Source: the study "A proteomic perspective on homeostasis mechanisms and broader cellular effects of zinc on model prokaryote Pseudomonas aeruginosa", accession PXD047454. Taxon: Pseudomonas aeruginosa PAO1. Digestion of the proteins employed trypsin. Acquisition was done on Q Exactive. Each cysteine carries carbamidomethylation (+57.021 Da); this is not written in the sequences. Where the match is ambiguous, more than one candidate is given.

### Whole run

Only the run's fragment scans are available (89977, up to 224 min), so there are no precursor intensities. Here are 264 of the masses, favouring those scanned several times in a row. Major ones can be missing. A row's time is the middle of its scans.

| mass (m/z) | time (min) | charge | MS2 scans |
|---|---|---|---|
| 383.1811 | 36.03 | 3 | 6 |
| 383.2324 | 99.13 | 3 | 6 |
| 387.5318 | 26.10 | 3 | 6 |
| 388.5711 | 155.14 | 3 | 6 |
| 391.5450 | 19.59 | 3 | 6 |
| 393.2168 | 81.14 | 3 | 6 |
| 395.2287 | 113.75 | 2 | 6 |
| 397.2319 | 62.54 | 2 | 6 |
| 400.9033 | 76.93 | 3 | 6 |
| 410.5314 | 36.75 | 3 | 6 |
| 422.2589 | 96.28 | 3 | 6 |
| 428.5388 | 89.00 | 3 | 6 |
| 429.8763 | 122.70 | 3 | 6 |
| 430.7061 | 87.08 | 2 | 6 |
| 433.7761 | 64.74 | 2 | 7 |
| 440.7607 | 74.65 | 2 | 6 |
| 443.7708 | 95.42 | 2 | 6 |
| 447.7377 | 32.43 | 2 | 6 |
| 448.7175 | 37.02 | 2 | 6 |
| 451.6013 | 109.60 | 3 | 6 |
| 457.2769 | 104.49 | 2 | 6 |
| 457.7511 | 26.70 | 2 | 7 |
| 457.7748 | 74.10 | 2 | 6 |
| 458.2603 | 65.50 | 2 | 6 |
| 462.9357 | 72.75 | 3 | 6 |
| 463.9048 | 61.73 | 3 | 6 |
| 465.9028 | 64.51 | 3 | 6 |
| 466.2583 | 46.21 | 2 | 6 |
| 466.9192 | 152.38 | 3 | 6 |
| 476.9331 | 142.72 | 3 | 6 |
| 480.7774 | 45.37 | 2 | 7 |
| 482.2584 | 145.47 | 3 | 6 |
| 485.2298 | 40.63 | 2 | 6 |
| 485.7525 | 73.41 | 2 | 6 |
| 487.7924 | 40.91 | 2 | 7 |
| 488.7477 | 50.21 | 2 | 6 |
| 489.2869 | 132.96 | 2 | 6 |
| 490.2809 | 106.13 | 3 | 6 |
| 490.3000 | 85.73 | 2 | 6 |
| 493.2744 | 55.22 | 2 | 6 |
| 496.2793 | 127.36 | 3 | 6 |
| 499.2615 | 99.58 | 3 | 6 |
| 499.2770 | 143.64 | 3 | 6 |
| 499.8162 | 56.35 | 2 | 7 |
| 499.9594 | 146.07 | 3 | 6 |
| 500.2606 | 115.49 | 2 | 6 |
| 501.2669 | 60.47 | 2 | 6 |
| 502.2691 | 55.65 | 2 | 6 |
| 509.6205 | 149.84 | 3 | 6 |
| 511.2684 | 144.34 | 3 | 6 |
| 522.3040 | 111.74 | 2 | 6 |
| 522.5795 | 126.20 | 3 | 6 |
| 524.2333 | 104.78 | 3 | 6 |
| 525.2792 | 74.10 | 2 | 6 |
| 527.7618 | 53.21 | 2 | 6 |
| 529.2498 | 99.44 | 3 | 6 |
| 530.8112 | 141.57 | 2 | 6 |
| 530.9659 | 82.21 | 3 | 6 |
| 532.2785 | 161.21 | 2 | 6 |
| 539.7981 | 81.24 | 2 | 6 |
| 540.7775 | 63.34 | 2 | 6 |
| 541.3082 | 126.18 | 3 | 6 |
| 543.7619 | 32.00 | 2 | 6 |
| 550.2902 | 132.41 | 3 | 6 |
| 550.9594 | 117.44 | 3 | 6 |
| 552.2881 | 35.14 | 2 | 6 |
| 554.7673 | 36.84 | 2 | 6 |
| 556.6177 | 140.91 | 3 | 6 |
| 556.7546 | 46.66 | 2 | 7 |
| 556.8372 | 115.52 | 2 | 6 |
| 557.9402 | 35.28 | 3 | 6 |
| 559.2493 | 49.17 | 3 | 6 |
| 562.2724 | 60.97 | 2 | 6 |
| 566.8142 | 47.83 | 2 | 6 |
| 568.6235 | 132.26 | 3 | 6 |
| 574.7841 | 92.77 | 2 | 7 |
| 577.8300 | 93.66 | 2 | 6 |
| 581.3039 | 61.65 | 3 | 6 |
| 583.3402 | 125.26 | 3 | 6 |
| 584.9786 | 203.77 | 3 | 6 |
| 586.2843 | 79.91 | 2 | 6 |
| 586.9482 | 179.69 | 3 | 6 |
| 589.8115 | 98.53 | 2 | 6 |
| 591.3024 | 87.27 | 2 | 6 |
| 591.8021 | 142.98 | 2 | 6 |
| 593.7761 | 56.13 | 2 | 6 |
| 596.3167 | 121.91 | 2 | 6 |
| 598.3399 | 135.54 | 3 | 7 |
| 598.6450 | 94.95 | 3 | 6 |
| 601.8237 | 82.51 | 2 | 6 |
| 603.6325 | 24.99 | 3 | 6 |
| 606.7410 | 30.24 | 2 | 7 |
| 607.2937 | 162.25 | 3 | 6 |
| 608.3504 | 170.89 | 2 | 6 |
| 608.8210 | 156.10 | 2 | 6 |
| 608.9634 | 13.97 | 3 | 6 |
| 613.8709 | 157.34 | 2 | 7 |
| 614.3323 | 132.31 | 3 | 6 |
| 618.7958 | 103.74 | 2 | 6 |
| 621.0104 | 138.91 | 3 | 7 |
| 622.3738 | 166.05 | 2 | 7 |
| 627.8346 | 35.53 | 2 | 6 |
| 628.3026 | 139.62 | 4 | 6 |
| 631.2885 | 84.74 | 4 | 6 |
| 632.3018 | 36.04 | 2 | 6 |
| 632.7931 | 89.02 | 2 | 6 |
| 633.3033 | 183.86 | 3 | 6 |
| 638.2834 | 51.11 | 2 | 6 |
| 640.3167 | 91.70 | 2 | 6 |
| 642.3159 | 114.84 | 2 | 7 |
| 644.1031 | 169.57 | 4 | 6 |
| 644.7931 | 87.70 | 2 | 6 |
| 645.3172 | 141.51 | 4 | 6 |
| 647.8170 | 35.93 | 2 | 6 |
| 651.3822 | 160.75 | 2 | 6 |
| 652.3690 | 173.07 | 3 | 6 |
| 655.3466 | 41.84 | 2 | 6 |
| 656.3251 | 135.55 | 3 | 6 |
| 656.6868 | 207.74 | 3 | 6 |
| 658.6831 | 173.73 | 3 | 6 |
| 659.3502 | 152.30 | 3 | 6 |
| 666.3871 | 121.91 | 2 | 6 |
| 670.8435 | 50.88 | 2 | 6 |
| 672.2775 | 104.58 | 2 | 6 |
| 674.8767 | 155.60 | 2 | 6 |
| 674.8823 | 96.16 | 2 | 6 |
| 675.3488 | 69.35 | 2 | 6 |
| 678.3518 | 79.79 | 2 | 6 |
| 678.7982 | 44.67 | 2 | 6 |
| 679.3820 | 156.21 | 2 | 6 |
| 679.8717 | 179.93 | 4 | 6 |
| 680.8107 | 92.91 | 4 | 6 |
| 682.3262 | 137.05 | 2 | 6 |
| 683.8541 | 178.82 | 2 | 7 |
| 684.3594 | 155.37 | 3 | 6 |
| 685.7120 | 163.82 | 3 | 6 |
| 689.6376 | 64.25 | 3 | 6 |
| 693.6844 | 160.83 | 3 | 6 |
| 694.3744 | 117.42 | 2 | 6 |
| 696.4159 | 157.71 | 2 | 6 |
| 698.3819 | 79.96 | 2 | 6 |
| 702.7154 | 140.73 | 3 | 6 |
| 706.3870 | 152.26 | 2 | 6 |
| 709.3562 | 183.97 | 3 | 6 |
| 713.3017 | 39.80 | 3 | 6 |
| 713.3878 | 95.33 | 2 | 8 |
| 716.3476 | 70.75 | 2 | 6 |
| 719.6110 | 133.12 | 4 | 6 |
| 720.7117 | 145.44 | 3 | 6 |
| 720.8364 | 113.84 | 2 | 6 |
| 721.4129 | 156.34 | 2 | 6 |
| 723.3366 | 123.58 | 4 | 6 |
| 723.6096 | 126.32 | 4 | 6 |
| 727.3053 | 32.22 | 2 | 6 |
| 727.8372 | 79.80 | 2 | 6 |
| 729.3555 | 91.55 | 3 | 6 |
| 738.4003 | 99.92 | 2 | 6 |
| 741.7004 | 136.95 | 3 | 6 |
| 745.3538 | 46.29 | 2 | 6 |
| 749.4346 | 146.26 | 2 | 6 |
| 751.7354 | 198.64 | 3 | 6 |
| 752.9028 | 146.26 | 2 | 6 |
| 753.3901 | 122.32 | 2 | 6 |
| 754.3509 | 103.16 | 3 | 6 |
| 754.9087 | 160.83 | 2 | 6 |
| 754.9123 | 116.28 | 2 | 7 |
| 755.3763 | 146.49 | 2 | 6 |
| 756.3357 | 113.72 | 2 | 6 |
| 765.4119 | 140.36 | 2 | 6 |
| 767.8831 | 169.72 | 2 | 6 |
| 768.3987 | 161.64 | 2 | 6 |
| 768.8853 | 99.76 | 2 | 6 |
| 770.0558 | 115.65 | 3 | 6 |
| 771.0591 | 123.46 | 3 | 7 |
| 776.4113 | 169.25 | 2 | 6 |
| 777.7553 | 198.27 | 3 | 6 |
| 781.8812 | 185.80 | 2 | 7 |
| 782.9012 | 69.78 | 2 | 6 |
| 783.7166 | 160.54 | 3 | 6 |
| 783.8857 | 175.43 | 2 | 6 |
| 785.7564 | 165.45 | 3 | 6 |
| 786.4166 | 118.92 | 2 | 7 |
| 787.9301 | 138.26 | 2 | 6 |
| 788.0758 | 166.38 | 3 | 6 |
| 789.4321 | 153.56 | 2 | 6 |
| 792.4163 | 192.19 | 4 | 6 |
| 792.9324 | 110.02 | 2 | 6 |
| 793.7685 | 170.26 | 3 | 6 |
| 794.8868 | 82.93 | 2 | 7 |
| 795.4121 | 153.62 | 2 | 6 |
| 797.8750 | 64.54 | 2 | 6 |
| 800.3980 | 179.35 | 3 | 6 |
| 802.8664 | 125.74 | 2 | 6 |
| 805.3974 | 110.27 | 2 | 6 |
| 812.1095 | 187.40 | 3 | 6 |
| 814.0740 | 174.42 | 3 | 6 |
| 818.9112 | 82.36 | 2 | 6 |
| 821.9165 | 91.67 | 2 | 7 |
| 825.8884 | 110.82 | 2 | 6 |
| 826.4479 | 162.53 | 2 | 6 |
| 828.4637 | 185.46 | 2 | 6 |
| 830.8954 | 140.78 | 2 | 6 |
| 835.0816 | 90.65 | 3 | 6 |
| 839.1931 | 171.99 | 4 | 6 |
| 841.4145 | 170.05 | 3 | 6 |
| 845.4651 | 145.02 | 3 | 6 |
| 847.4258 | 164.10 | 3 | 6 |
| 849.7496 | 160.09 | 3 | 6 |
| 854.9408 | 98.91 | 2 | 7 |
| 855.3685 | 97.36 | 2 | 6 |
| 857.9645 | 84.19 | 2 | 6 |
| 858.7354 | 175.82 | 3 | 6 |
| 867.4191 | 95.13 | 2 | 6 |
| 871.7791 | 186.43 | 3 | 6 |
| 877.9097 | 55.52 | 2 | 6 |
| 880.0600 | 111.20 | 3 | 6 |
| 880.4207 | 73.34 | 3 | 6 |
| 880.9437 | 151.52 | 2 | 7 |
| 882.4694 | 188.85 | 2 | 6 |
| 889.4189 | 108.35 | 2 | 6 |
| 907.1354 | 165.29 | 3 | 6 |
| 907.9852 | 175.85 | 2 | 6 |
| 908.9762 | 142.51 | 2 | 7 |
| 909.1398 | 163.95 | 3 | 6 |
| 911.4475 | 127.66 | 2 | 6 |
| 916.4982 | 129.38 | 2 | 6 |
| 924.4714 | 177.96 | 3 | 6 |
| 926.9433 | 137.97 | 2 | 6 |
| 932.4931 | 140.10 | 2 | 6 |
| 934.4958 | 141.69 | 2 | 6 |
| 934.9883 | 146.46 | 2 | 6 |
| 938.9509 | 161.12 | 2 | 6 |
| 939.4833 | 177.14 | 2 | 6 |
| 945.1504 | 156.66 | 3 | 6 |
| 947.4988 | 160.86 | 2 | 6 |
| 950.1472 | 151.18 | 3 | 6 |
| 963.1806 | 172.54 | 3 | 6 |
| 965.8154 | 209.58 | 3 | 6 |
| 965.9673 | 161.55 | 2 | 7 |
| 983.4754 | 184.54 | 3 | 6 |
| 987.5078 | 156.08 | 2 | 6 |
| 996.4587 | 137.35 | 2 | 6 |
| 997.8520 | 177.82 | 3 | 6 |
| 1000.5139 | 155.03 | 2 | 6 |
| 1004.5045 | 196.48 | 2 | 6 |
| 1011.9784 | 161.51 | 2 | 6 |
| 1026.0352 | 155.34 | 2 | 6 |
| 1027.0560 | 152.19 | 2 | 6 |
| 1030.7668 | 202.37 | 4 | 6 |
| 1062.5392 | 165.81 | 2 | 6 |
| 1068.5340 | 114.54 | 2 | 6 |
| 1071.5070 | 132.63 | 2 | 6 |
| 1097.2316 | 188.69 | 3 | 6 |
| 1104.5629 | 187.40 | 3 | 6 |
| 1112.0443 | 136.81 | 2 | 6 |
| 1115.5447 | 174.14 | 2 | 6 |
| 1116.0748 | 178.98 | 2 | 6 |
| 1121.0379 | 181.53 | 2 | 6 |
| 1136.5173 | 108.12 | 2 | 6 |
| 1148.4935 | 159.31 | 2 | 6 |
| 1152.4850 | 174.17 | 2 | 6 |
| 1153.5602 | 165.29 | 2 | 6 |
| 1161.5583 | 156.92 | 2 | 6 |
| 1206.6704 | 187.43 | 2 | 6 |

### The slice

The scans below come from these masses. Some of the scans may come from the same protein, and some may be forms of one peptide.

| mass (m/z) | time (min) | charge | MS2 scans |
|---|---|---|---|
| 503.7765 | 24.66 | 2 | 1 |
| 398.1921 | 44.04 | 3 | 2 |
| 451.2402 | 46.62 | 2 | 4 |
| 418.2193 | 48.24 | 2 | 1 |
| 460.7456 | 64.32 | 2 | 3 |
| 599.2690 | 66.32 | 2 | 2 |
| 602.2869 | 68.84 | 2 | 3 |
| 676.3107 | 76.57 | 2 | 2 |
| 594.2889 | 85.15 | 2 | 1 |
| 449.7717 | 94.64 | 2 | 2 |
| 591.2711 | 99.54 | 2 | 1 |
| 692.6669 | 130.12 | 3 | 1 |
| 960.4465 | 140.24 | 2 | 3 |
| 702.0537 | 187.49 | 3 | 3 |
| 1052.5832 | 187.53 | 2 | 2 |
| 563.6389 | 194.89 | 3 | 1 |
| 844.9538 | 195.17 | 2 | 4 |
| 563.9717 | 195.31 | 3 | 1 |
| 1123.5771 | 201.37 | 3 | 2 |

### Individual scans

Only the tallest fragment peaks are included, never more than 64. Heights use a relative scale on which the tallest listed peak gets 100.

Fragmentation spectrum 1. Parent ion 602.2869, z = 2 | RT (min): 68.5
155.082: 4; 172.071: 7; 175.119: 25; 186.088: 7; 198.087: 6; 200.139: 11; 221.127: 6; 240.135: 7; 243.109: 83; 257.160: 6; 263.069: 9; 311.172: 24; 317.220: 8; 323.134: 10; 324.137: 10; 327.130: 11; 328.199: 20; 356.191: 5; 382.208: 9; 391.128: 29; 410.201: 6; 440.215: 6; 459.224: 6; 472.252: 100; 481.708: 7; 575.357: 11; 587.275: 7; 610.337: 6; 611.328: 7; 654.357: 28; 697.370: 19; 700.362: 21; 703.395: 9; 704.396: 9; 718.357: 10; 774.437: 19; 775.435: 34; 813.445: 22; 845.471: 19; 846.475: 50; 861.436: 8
Explained peaks: 175.12 -> y1; 263.07 -> b2; 327.13 -> b3-CH4SO; 391.13 -> b3; 440.22 -> b4-CH4SO; 472.25 -> y4; 587.28 -> y5; 700.36 -> y6; 813.45 -> y7
Possible peptides:
* M[Oxidation]DQILDPAER (prob. 99%)
Probably mixed in: AGNIAAEGSIAVK (2+, m/z 600.83): 243.11 -> b3; 317.22 -> y3; 356.19 -> b4; 703.40 -> y7; 774.44 -> y8; 845.47 -> y9

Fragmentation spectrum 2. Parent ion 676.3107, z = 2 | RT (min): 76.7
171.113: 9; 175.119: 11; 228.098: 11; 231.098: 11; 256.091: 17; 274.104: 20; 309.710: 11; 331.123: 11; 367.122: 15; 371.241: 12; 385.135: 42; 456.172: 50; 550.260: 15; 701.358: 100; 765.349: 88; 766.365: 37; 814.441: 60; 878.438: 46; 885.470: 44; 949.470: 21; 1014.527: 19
Explained peaks: 175.12 -> y1; 231.10 -> internal TE; 256.09 -> b3-H2O; 274.10 -> b3; 331.12 -> internal SQD; 371.24 -> y3-CH4SO; 385.14 -> b4-H2O; 456.17 -> b5-H2O; 550.26 -> y4; 701.36 -> y6-CH4SO; 765.35 -> y6; 814.44 -> y7-CH4SO; 878.44 -> y7; 885.47 -> y8-CH4SO; 949.47 -> y8
Possible peptides:
* DGTEALSQDIM[Oxidation]R (prob. 99%)

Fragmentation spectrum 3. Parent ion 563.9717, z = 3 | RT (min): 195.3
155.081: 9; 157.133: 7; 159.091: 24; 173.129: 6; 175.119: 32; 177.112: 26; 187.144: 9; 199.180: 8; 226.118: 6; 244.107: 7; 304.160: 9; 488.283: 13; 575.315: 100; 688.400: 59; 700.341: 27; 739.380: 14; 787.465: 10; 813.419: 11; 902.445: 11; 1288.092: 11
Explained peaks: 155.08 -> internal GP; 159.09 -> Imm-W; 175.12 -> y1; 244.11 -> internal GW; 304.16 -> y2; 488.28 -> y4; 575.32 -> y5; 688.40 -> y6; 739.38 -> b7; 787.47 -> y7; 902.45 -> b8
Possible peptides:
* LGWEGPVYVISALER via the M+1 peak (prob. 99%)

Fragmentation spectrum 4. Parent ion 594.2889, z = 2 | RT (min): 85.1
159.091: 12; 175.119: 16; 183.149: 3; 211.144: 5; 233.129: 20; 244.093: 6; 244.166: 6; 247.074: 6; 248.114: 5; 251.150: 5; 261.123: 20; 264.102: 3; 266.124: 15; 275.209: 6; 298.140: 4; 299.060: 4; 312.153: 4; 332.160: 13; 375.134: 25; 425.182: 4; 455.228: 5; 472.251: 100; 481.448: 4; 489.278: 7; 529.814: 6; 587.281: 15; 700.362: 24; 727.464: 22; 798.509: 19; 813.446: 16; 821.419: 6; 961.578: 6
Relative to scan 1, the neutral mass is about 16.00 Da lighter. Recurring here: that scan's y1, y4, y5, y6 and y7. Moved by the same mass: scan 1's b2 to 247.07, b3 to 375.13.
Explained peaks: 175.12 -> y1; 244.09 -> internal DQ; 247.07 -> b2; 298.14 -> internal PAE; 375.13 -> b3; 455.23 -> y4-NH3; 472.25 -> y4; 587.28 -> y5; 700.36 -> y6; 813.45 -> y7
Possible peptides:
* MDQILDPAER (prob. 99%)

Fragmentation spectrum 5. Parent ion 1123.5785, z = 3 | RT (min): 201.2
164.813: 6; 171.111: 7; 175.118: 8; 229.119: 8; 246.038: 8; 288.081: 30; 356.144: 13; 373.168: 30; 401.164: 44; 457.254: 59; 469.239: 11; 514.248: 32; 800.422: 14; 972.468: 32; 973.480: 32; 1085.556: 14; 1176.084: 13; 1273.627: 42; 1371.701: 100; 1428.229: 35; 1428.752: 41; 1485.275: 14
Explained peaks: 171.11 -> internal IG; 175.12 -> y1; 229.12 -> internal DL; 288.08 -> b3; 373.17 -> a4; 401.16 -> b4; 457.25 -> y4; 514.25 -> b5; 800.42 -> y7; 972.47 -> y9; 973.48 -> y9 iso1; 1085.56 -> y10; 1273.63 -> y24++; 1371.70 -> y26++; 1428.23 -> y27++
Possible peptides:
* GDDLILPVPVGTTVIDANTQEIIGDLTEPGQR and a sodium ion in place of a proton (+21.982 Da), position not fixed by the fragments (prob. 40%)
* something unlisted (prob. 60%)

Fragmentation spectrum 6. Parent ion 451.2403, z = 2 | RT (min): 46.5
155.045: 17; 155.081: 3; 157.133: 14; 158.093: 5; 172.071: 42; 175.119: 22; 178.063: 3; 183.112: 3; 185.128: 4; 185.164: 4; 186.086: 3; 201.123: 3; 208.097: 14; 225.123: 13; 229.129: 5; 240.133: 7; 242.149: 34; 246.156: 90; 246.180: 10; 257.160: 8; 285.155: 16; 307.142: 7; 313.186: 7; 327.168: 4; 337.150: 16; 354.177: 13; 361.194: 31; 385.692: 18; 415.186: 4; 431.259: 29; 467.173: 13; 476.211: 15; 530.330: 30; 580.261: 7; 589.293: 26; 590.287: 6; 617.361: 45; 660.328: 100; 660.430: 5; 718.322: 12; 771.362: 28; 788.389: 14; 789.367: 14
Explained peaks: 157.13 -> internal AL-CO; 158.09 -> y1-NH3; 175.12 -> y1; 185.13 -> internal AL; 225.12 -> b2-NH3; 229.13 -> y2-NH3; 242.15 -> b2; 246.16 -> y2; 313.19 -> b3; 385.69 -> y7-H2O++; 476.21 -> y4; 589.29 -> y5; 660.33 -> y6; 771.36 -> y7-NH3; 788.39 -> y7
Possible peptides:
* LQALDDAR (prob. 99%)
Probably mixed in: GNLSVGGAVK (2+, m/z 451.26): 172.07 -> b2; 246.18 -> y2; 285.16 -> b3; 431.26 -> y5; 530.33 -> y6; 617.36 -> y7

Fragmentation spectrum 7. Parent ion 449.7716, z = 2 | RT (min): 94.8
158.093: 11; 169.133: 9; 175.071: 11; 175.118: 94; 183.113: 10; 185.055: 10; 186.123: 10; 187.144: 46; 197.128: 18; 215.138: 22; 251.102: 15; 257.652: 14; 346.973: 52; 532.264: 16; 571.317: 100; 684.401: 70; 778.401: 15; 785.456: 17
Explained peaks: 158.09 -> y1-NH3; 175.12 -> y1; 187.14 -> a2; 197.13 -> b2-H2O; 215.14 -> b2; 257.65 -> y4++; 571.32 -> y5; 684.40 -> y6; 785.46 -> y7
Possible peptides:
* LTLGPIER (prob. 99%)

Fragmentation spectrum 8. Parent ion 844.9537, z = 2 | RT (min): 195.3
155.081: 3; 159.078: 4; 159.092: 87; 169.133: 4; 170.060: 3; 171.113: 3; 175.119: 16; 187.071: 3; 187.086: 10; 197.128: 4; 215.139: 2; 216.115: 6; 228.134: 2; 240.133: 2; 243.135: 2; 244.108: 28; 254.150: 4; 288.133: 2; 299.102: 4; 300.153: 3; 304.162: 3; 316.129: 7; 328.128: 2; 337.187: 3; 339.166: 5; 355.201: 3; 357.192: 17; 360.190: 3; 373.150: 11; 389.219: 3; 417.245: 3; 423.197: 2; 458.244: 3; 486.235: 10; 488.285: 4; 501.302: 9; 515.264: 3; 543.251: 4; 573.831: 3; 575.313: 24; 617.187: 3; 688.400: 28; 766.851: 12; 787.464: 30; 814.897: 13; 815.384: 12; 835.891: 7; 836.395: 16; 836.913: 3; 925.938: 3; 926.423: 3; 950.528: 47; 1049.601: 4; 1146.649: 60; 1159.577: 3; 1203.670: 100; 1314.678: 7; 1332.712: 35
Explained peaks: 155.08 -> internal GP; 159.08 -> internal SA; 159.09 -> Imm-W; 169.13 -> internal PV-CO; 171.11 -> b2; 175.12 -> y1; 187.07 -> internal EG; 197.13 -> internal PV; 215.14 -> internal LE-CO; 216.12 -> internal GW-CO; 243.14 -> internal LE; 244.11 -> internal GW; 254.15 -> internal GPV; 288.13 -> internal WE-CO; 304.16 -> y2; 316.13 -> internal WE; 357.19 -> b3; 360.19 -> internal PVY; 373.15 -> internal GWE; 417.25 -> y3; 486.24 -> b4; 488.29 -> y4; 515.26 -> a5; 543.25 -> b5; 573.83 -> y10++; 575.31 -> y5; 688.40 -> y6; 787.46 -> y7; 950.53 -> y8; 1049.60 -> y9; 1146.65 -> y10; 1203.67 -> y11; 1332.71 -> y12
Possible peptides:
* LGWEGPVYVISALER (prob. 99%)

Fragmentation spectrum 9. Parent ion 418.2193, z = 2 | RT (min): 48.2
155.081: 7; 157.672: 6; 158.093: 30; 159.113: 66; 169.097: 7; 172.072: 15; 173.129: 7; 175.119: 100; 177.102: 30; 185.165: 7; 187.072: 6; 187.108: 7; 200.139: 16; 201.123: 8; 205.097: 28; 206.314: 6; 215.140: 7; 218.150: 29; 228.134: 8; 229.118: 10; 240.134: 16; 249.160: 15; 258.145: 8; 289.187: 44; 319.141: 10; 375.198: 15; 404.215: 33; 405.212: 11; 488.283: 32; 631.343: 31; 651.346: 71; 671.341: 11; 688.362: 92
Explained peaks: 177.10 -> a2; 200.14 -> y2-H2O; 201.12 -> y2-NH3; 205.10 -> b2; 218.15 -> y2; 289.19 -> y3; 319.14 -> b3; 404.22 -> y4; 631.34 -> y6; 671.34 -> y7-NH3; 688.36 -> y7
Possible peptides:
* FGNLDAAK (prob. 99%)

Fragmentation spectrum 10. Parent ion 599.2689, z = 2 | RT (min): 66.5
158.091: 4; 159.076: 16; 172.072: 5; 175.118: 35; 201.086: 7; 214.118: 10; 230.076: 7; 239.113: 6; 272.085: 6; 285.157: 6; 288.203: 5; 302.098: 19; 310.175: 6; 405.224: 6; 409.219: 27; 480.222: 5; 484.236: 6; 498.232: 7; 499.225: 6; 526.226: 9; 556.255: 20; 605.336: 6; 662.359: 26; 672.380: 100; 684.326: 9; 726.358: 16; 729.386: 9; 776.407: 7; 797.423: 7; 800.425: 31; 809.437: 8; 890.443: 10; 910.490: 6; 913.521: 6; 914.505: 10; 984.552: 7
Explained peaks: 158.09 -> y1-NH3; 175.12 -> y1; 230.08 -> internal GDG; 285.16 -> internal NGL; 409.22 -> y3; 526.23 -> y10-H2O++; 556.26 -> y4; 662.36 -> y6-CH4SO; 726.36 -> y6; 776.41 -> y7-CH4SO; 890.44 -> y9-CH4SO
Possible peptides:
* AGDGGNGLM[Oxidation]SFR (prob. 90%)

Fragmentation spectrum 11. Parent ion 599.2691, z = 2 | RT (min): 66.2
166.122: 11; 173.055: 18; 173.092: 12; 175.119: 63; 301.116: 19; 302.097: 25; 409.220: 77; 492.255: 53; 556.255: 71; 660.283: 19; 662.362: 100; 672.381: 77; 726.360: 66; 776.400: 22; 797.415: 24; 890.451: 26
The same precursor as scan 10 and at about the same time. Shared peaks include that scan's y1, y3, y4 and y6.
Explained peaks: 173.06 -> internal GD; 175.12 -> y1; 301.12 -> b4; 409.22 -> y3; 492.26 -> y4-CH4SO; 556.26 -> y4; 662.36 -> y6-CH4SO; 726.36 -> y6; 776.40 -> y7-CH4SO; 890.45 -> y9-CH4SO
Possible peptides:
* AGDGGNGLM[Oxidation]SFR (prob. 90%)

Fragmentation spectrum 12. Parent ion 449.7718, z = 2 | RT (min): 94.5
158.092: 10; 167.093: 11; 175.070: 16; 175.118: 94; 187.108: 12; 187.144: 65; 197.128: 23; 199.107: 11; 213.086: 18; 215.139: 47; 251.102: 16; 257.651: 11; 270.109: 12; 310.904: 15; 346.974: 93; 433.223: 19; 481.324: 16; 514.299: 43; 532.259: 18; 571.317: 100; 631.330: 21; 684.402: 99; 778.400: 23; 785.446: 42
The same precursor as scan 7 and at about the same time. Shared peaks include scan 7's b2, y1, y4++, y5, y6 and y7.
Explained peaks: 158.09 -> y1-NH3; 175.12 -> y1; 187.14 -> a2; 197.13 -> b2-H2O; 215.14 -> b2; 257.65 -> y4++; 514.30 -> y4; 571.32 -> y5; 684.40 -> y6; 785.45 -> y7
Possible peptides:
* LTLGPIER (prob. 99%)

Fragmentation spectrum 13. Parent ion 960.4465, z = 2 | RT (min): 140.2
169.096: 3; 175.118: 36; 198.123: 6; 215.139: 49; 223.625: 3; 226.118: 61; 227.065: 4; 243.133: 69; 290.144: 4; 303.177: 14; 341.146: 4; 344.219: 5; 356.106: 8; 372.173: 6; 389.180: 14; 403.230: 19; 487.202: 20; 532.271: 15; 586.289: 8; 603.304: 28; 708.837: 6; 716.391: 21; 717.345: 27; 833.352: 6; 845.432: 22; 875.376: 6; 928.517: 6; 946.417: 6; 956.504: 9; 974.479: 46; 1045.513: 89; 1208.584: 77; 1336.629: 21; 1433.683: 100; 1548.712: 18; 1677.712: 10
Explained peaks: 175.12 -> y1; 198.12 -> internal PQ-CO; 215.14 -> a2; 226.12 -> internal PQ; 243.13 -> b2; 290.14 -> y2; 341.15 -> internal DPQ; 372.17 -> b3; 389.18 -> internal PQY; 403.23 -> y3; 487.20 -> b4; 532.27 -> y4; 603.30 -> y5; 708.84 -> y12-NH3++; 716.39 -> y6; 717.35 -> y12++; 845.43 -> y7; 875.38 -> b7; 946.42 -> b8; 974.48 -> y8; 1045.51 -> y9; 1208.58 -> y10; 1336.63 -> y11; 1433.68 -> y12; 1548.71 -> y13
Possible peptides:
* LEEDPQYAEELAELDR (prob. 99%)

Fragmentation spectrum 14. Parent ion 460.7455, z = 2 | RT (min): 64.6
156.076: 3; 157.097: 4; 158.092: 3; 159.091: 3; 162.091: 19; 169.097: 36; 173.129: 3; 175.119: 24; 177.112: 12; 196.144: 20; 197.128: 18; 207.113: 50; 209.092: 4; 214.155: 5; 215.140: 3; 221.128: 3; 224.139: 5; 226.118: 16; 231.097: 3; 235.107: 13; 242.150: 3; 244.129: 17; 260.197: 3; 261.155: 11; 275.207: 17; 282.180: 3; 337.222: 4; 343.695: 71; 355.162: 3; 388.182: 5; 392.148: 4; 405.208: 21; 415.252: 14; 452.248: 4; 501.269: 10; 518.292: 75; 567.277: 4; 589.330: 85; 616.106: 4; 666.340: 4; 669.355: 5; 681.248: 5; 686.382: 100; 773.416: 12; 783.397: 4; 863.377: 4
Explained peaks: 158.09 -> y1-NH3; 169.10 -> internal PA; 175.12 -> y1; 197.13 -> internal LT-H2O; 207.11 -> a2; 215.14 -> internal LT; 231.10 -> internal TE; 235.11 -> b2; 282.18 -> internal PAL; 343.70 -> y6++; 388.18 -> y3-NH3; 405.21 -> y3; 501.27 -> y4-NH3; 518.29 -> y4; 589.33 -> y5; 669.36 -> y6-NH3; 686.38 -> y6; 773.42 -> y7
Possible peptides:
* FSPALTER (prob. 99%)

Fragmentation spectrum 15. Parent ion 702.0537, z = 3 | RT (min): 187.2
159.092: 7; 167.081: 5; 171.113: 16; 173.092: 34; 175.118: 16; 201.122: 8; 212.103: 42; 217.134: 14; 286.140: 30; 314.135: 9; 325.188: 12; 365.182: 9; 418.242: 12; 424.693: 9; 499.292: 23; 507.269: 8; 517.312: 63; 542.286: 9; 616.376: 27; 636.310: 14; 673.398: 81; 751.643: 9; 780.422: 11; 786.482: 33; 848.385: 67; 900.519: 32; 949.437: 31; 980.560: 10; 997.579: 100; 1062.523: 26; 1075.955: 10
Explained peaks: 171.11 -> b2; 175.12 -> y1; 212.10 -> internal PN; 286.14 -> b3; 325.19 -> internal PNL; 418.24 -> y4; 499.29 -> y10++; 517.31 -> y5; 616.38 -> y6; 673.40 -> y7; 786.48 -> y8; 900.52 -> y9; 997.58 -> y10
Possible peptides:
* VADYPFTTLVPNLGVVSVGR (prob. 99%)
Probably mixed in: TAVAAADVVMILTPDEFQGR (3+, m/z 702.03): 173.09 -> b2; 507.27 -> y4; 636.31 -> y5; 848.39 -> y7; 949.44 -> y8; 1062.52 -> y9

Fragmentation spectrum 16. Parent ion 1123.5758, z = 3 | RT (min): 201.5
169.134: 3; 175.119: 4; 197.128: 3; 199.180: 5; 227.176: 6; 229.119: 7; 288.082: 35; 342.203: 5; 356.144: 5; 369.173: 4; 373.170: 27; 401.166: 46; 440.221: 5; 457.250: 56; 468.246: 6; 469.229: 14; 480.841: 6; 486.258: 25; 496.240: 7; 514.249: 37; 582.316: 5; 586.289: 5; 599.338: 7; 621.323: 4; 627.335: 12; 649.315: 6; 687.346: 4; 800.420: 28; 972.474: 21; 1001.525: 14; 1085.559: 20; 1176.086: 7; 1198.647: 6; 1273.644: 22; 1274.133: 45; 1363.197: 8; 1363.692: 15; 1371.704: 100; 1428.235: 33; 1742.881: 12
Explained peaks: 169.13 -> internal PV-CO; 175.12 -> y1; 197.13 -> internal PV; 199.18 -> internal LI-CO; 227.18 -> internal LI; 229.12 -> internal DL; 288.08 -> b3; 342.20 -> internal DLI; 373.17 -> a4; 401.17 -> b4; 440.22 -> y4-NH3; 457.25 -> y4; 486.26 -> a5; 496.24 -> b5-H2O; 514.25 -> b5; 586.29 -> y5; 599.34 -> a6; 627.34 -> b6; 687.35 -> y6; 800.42 -> y7; 972.47 -> y9; 1085.56 -> y10; 1198.65 -> y11; 1273.64 -> y24++; 1363.20 -> y26-NH3++; 1363.69 -> y26-NH3++ iso1; 1371.70 -> y26++; 1428.24 -> y27++
Possible peptides:
* GDDLILPVPVGTTVIDANTQEIIGDLTEPGQR + a sodium ion in place of a proton (+21.982 Da) (site open) (prob. 40%)
* something unlisted (prob. 60%)

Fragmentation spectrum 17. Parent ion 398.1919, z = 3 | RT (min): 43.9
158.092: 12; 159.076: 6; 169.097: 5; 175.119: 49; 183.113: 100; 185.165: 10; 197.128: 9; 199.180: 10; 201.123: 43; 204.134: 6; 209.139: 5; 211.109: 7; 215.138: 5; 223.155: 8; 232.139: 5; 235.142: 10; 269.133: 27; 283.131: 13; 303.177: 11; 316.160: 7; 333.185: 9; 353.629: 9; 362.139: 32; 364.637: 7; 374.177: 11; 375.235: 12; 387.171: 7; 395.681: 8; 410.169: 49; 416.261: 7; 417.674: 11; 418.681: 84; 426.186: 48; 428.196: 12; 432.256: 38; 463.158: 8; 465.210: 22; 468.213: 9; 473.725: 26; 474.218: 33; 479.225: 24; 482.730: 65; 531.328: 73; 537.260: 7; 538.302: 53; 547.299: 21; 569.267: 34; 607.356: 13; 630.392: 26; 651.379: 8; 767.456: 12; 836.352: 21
Explained peaks: no assignments
Possible peptides: none found

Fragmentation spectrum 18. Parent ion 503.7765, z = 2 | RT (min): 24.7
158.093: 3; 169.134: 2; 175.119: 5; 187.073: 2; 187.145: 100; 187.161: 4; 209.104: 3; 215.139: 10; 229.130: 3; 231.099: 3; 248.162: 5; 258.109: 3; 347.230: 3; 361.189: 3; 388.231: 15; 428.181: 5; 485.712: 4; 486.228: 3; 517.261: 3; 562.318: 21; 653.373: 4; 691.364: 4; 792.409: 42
Explained peaks: 187.07 -> internal EG; 187.15 -> a2; 215.14 -> b2; 231.10 -> internal TE; 248.16 -> y2; 347.23 -> y3; 562.32 -> y6; 691.36 -> y7; 792.41 -> y8
Possible peptides:
* TITEGGTVTK (prob. 98%)

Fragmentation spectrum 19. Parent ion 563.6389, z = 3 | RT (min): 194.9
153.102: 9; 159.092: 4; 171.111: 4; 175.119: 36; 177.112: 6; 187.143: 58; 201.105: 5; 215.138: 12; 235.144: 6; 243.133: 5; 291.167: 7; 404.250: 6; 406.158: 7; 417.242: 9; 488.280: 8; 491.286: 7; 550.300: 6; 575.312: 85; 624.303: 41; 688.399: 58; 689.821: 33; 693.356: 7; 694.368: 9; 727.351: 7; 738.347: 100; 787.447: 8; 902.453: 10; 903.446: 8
The same neutral mass as scan 8, in a different charge state and at about the same time. Shared peaks include scan 8's b2, y1, y3, y4, y5 and y6.
Explained peaks: 153.10 -> b2-H2O; 159.09 -> Imm-W; 171.11 -> b2; 175.12 -> y1; 417.24 -> y3; 488.28 -> y4; 575.31 -> y5; 688.40 -> y6
Possible peptides:
* LGWEGPVYVISALER (prob. 99%)

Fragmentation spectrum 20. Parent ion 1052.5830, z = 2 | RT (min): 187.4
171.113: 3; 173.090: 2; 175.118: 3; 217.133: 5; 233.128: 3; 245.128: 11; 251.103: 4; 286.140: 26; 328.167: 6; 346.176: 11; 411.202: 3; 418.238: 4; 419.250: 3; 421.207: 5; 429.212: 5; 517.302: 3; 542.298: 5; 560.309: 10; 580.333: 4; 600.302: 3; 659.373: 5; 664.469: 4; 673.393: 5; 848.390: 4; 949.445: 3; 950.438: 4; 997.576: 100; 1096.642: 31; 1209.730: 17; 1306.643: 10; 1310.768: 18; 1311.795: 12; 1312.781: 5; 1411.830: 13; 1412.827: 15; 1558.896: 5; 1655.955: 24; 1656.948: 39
Same neutral mass as scan 15, in a different charge state and at about the same time. Shared peaks include that scan's b2, b3, y1, y4, y5, y7 and y10.
Explained peaks: 171.11 -> b2; 175.12 -> y1; 217.13 -> internal PF-CO; 245.13 -> internal PF; 286.14 -> b3; 328.17 -> internal PFT-H2O; 346.18 -> internal PFT; 418.24 -> y4; 517.30 -> y5; 560.31 -> internal PFTTL; 659.37 -> internal PFTTLV; 673.39 -> y7; 997.58 -> y10; 1096.64 -> y11; 1209.73 -> y12; 1310.77 -> y13; 1411.83 -> y14; 1412.83 -> y14 iso1; 1558.90 -> y15; 1655.96 -> y16; 1656.95 -> y16 iso1
Possible peptides:
* VADYPFTTLVPNLGVVSVGR (prob. 90%)

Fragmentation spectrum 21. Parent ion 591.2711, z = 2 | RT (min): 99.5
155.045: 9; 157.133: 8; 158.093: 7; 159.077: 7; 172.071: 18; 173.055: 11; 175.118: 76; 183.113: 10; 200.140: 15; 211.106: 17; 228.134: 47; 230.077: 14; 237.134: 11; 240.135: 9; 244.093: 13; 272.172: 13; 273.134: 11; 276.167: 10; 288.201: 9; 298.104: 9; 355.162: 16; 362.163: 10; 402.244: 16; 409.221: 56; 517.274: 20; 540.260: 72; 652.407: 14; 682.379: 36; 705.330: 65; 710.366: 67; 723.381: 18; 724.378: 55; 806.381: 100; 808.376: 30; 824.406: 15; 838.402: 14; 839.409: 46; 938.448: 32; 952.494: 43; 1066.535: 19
Against scan 10, this peptide measures about 16.00 Da lighter. The peaks in common include scan 10's y1 and y3. Moved by the same mass: scan 10's y4 to 540.26, y6 to 710.37.
Explained peaks: 158.09 -> y1-NH3; 175.12 -> y1; 230.08 -> internal GDG; 244.09 -> b3; 409.22 -> y3; 540.26 -> y4; 710.37 -> y6; 824.41 -> y7; 938.45 -> y9
Possible peptides:
* AGDGGNGLMSFR (prob. 99%)

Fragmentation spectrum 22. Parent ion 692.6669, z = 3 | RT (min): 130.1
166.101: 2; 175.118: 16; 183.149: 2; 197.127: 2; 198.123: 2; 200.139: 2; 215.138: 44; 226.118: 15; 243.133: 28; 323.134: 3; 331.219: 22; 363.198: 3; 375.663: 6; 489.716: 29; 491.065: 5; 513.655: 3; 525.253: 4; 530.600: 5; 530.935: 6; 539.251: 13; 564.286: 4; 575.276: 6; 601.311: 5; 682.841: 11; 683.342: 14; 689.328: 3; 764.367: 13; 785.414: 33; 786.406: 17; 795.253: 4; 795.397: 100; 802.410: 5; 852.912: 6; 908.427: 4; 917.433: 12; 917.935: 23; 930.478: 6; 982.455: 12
Against scan 13, the neutral mass is about 156.10 Da heavier. The peaks in common include that scan's b2 and y1. Shifted by that mass, divided by the ion's charge: scan 13's y12++ to 795.40 (y13++ here).
Explained peaks: 175.12 -> y1; 198.12 -> internal PQ-CO; 215.14 -> a2; 226.12 -> internal PQ; 243.13 -> b2; 331.22 -> y2; 601.31 -> y10++; 682.84 -> y11++; 683.34 -> y11++ iso1; 795.40 -> y13++; 852.91 -> y14++; 908.43 -> y15-H2O++; 917.43 -> y15++; 917.94 -> y15++ iso1
Possible peptides:
* LEEDPQYAEELAELDRR (prob. 90%)

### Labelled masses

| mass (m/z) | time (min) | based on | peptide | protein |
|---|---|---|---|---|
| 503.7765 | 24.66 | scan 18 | TITEGGTVTK | Carboxypeptidase regulatory-like domain-containing protein (Q9I420) |
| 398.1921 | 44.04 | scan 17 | unassigned | - |
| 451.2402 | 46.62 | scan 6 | LQALDDAR | obg |
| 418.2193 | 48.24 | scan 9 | FGNLDAAK | Carboxypeptidase regulatory-like domain-containing protein (Q9I420) |
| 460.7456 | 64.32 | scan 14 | FSPALTER | obg |
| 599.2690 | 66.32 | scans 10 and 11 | AGDGGNGLM[Oxidation]SFR | obg |
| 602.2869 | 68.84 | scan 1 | M[Oxidation]DQILDPAER | obg |
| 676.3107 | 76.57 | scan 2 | DGTEALSQDIM[Oxidation]R | obg |
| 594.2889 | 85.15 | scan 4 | MDQILDPAER | obg |
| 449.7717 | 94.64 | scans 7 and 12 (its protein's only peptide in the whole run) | LTLGPIER | Na+/H+ antiporter subunit E (Q9I4R7) (rests on one peptide) |
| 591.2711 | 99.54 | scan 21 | AGDGGNGLMSFR | obg |
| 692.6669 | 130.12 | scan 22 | LEEDPQYAEELAELDRR | obg |
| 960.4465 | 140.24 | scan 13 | LEEDPQYAEELAELDR | obg |
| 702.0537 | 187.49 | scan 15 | VADYPFTTLVPNLGVVSVGR | obg |
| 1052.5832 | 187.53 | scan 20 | VADYPFTTLVPNLGVVSVGR | obg |
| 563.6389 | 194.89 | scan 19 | LGWEGPVYVISALER | obg |
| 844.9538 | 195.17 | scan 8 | LGWEGPVYVISALER | obg |
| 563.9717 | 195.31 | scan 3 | LGWEGPVYVISALER via the M+1 peak | obg |
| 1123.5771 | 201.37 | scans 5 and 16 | GDDLILPVPVGTTVIDANTQEIIGDLTEPGQR, carrying a sodium ion in place of a proton (+21.982 Da) at an undetermined site (only a guess) | obg, if the peptide is right |

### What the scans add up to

- Scans 1, 2, 3, 4, 6, 8, 10, 11, 13, 14, 15, 19, 20, 21 and 22: 9 peptides of GTPase Obg (obg, Q9HVL8). These scans cover residues 13-24, 186-205, 269-276, 285-294, 305-331, 340-356 and 365-372 of its 406 residues. Scans 5 and 16 may belong here too.
- Scans 9 and 18: 2 peptides of Carboxypeptidase regulatory-like domain-containing protein (PA1324, Q9I420). These scans cover residues 83-90 and 145-154 of its 170 residues.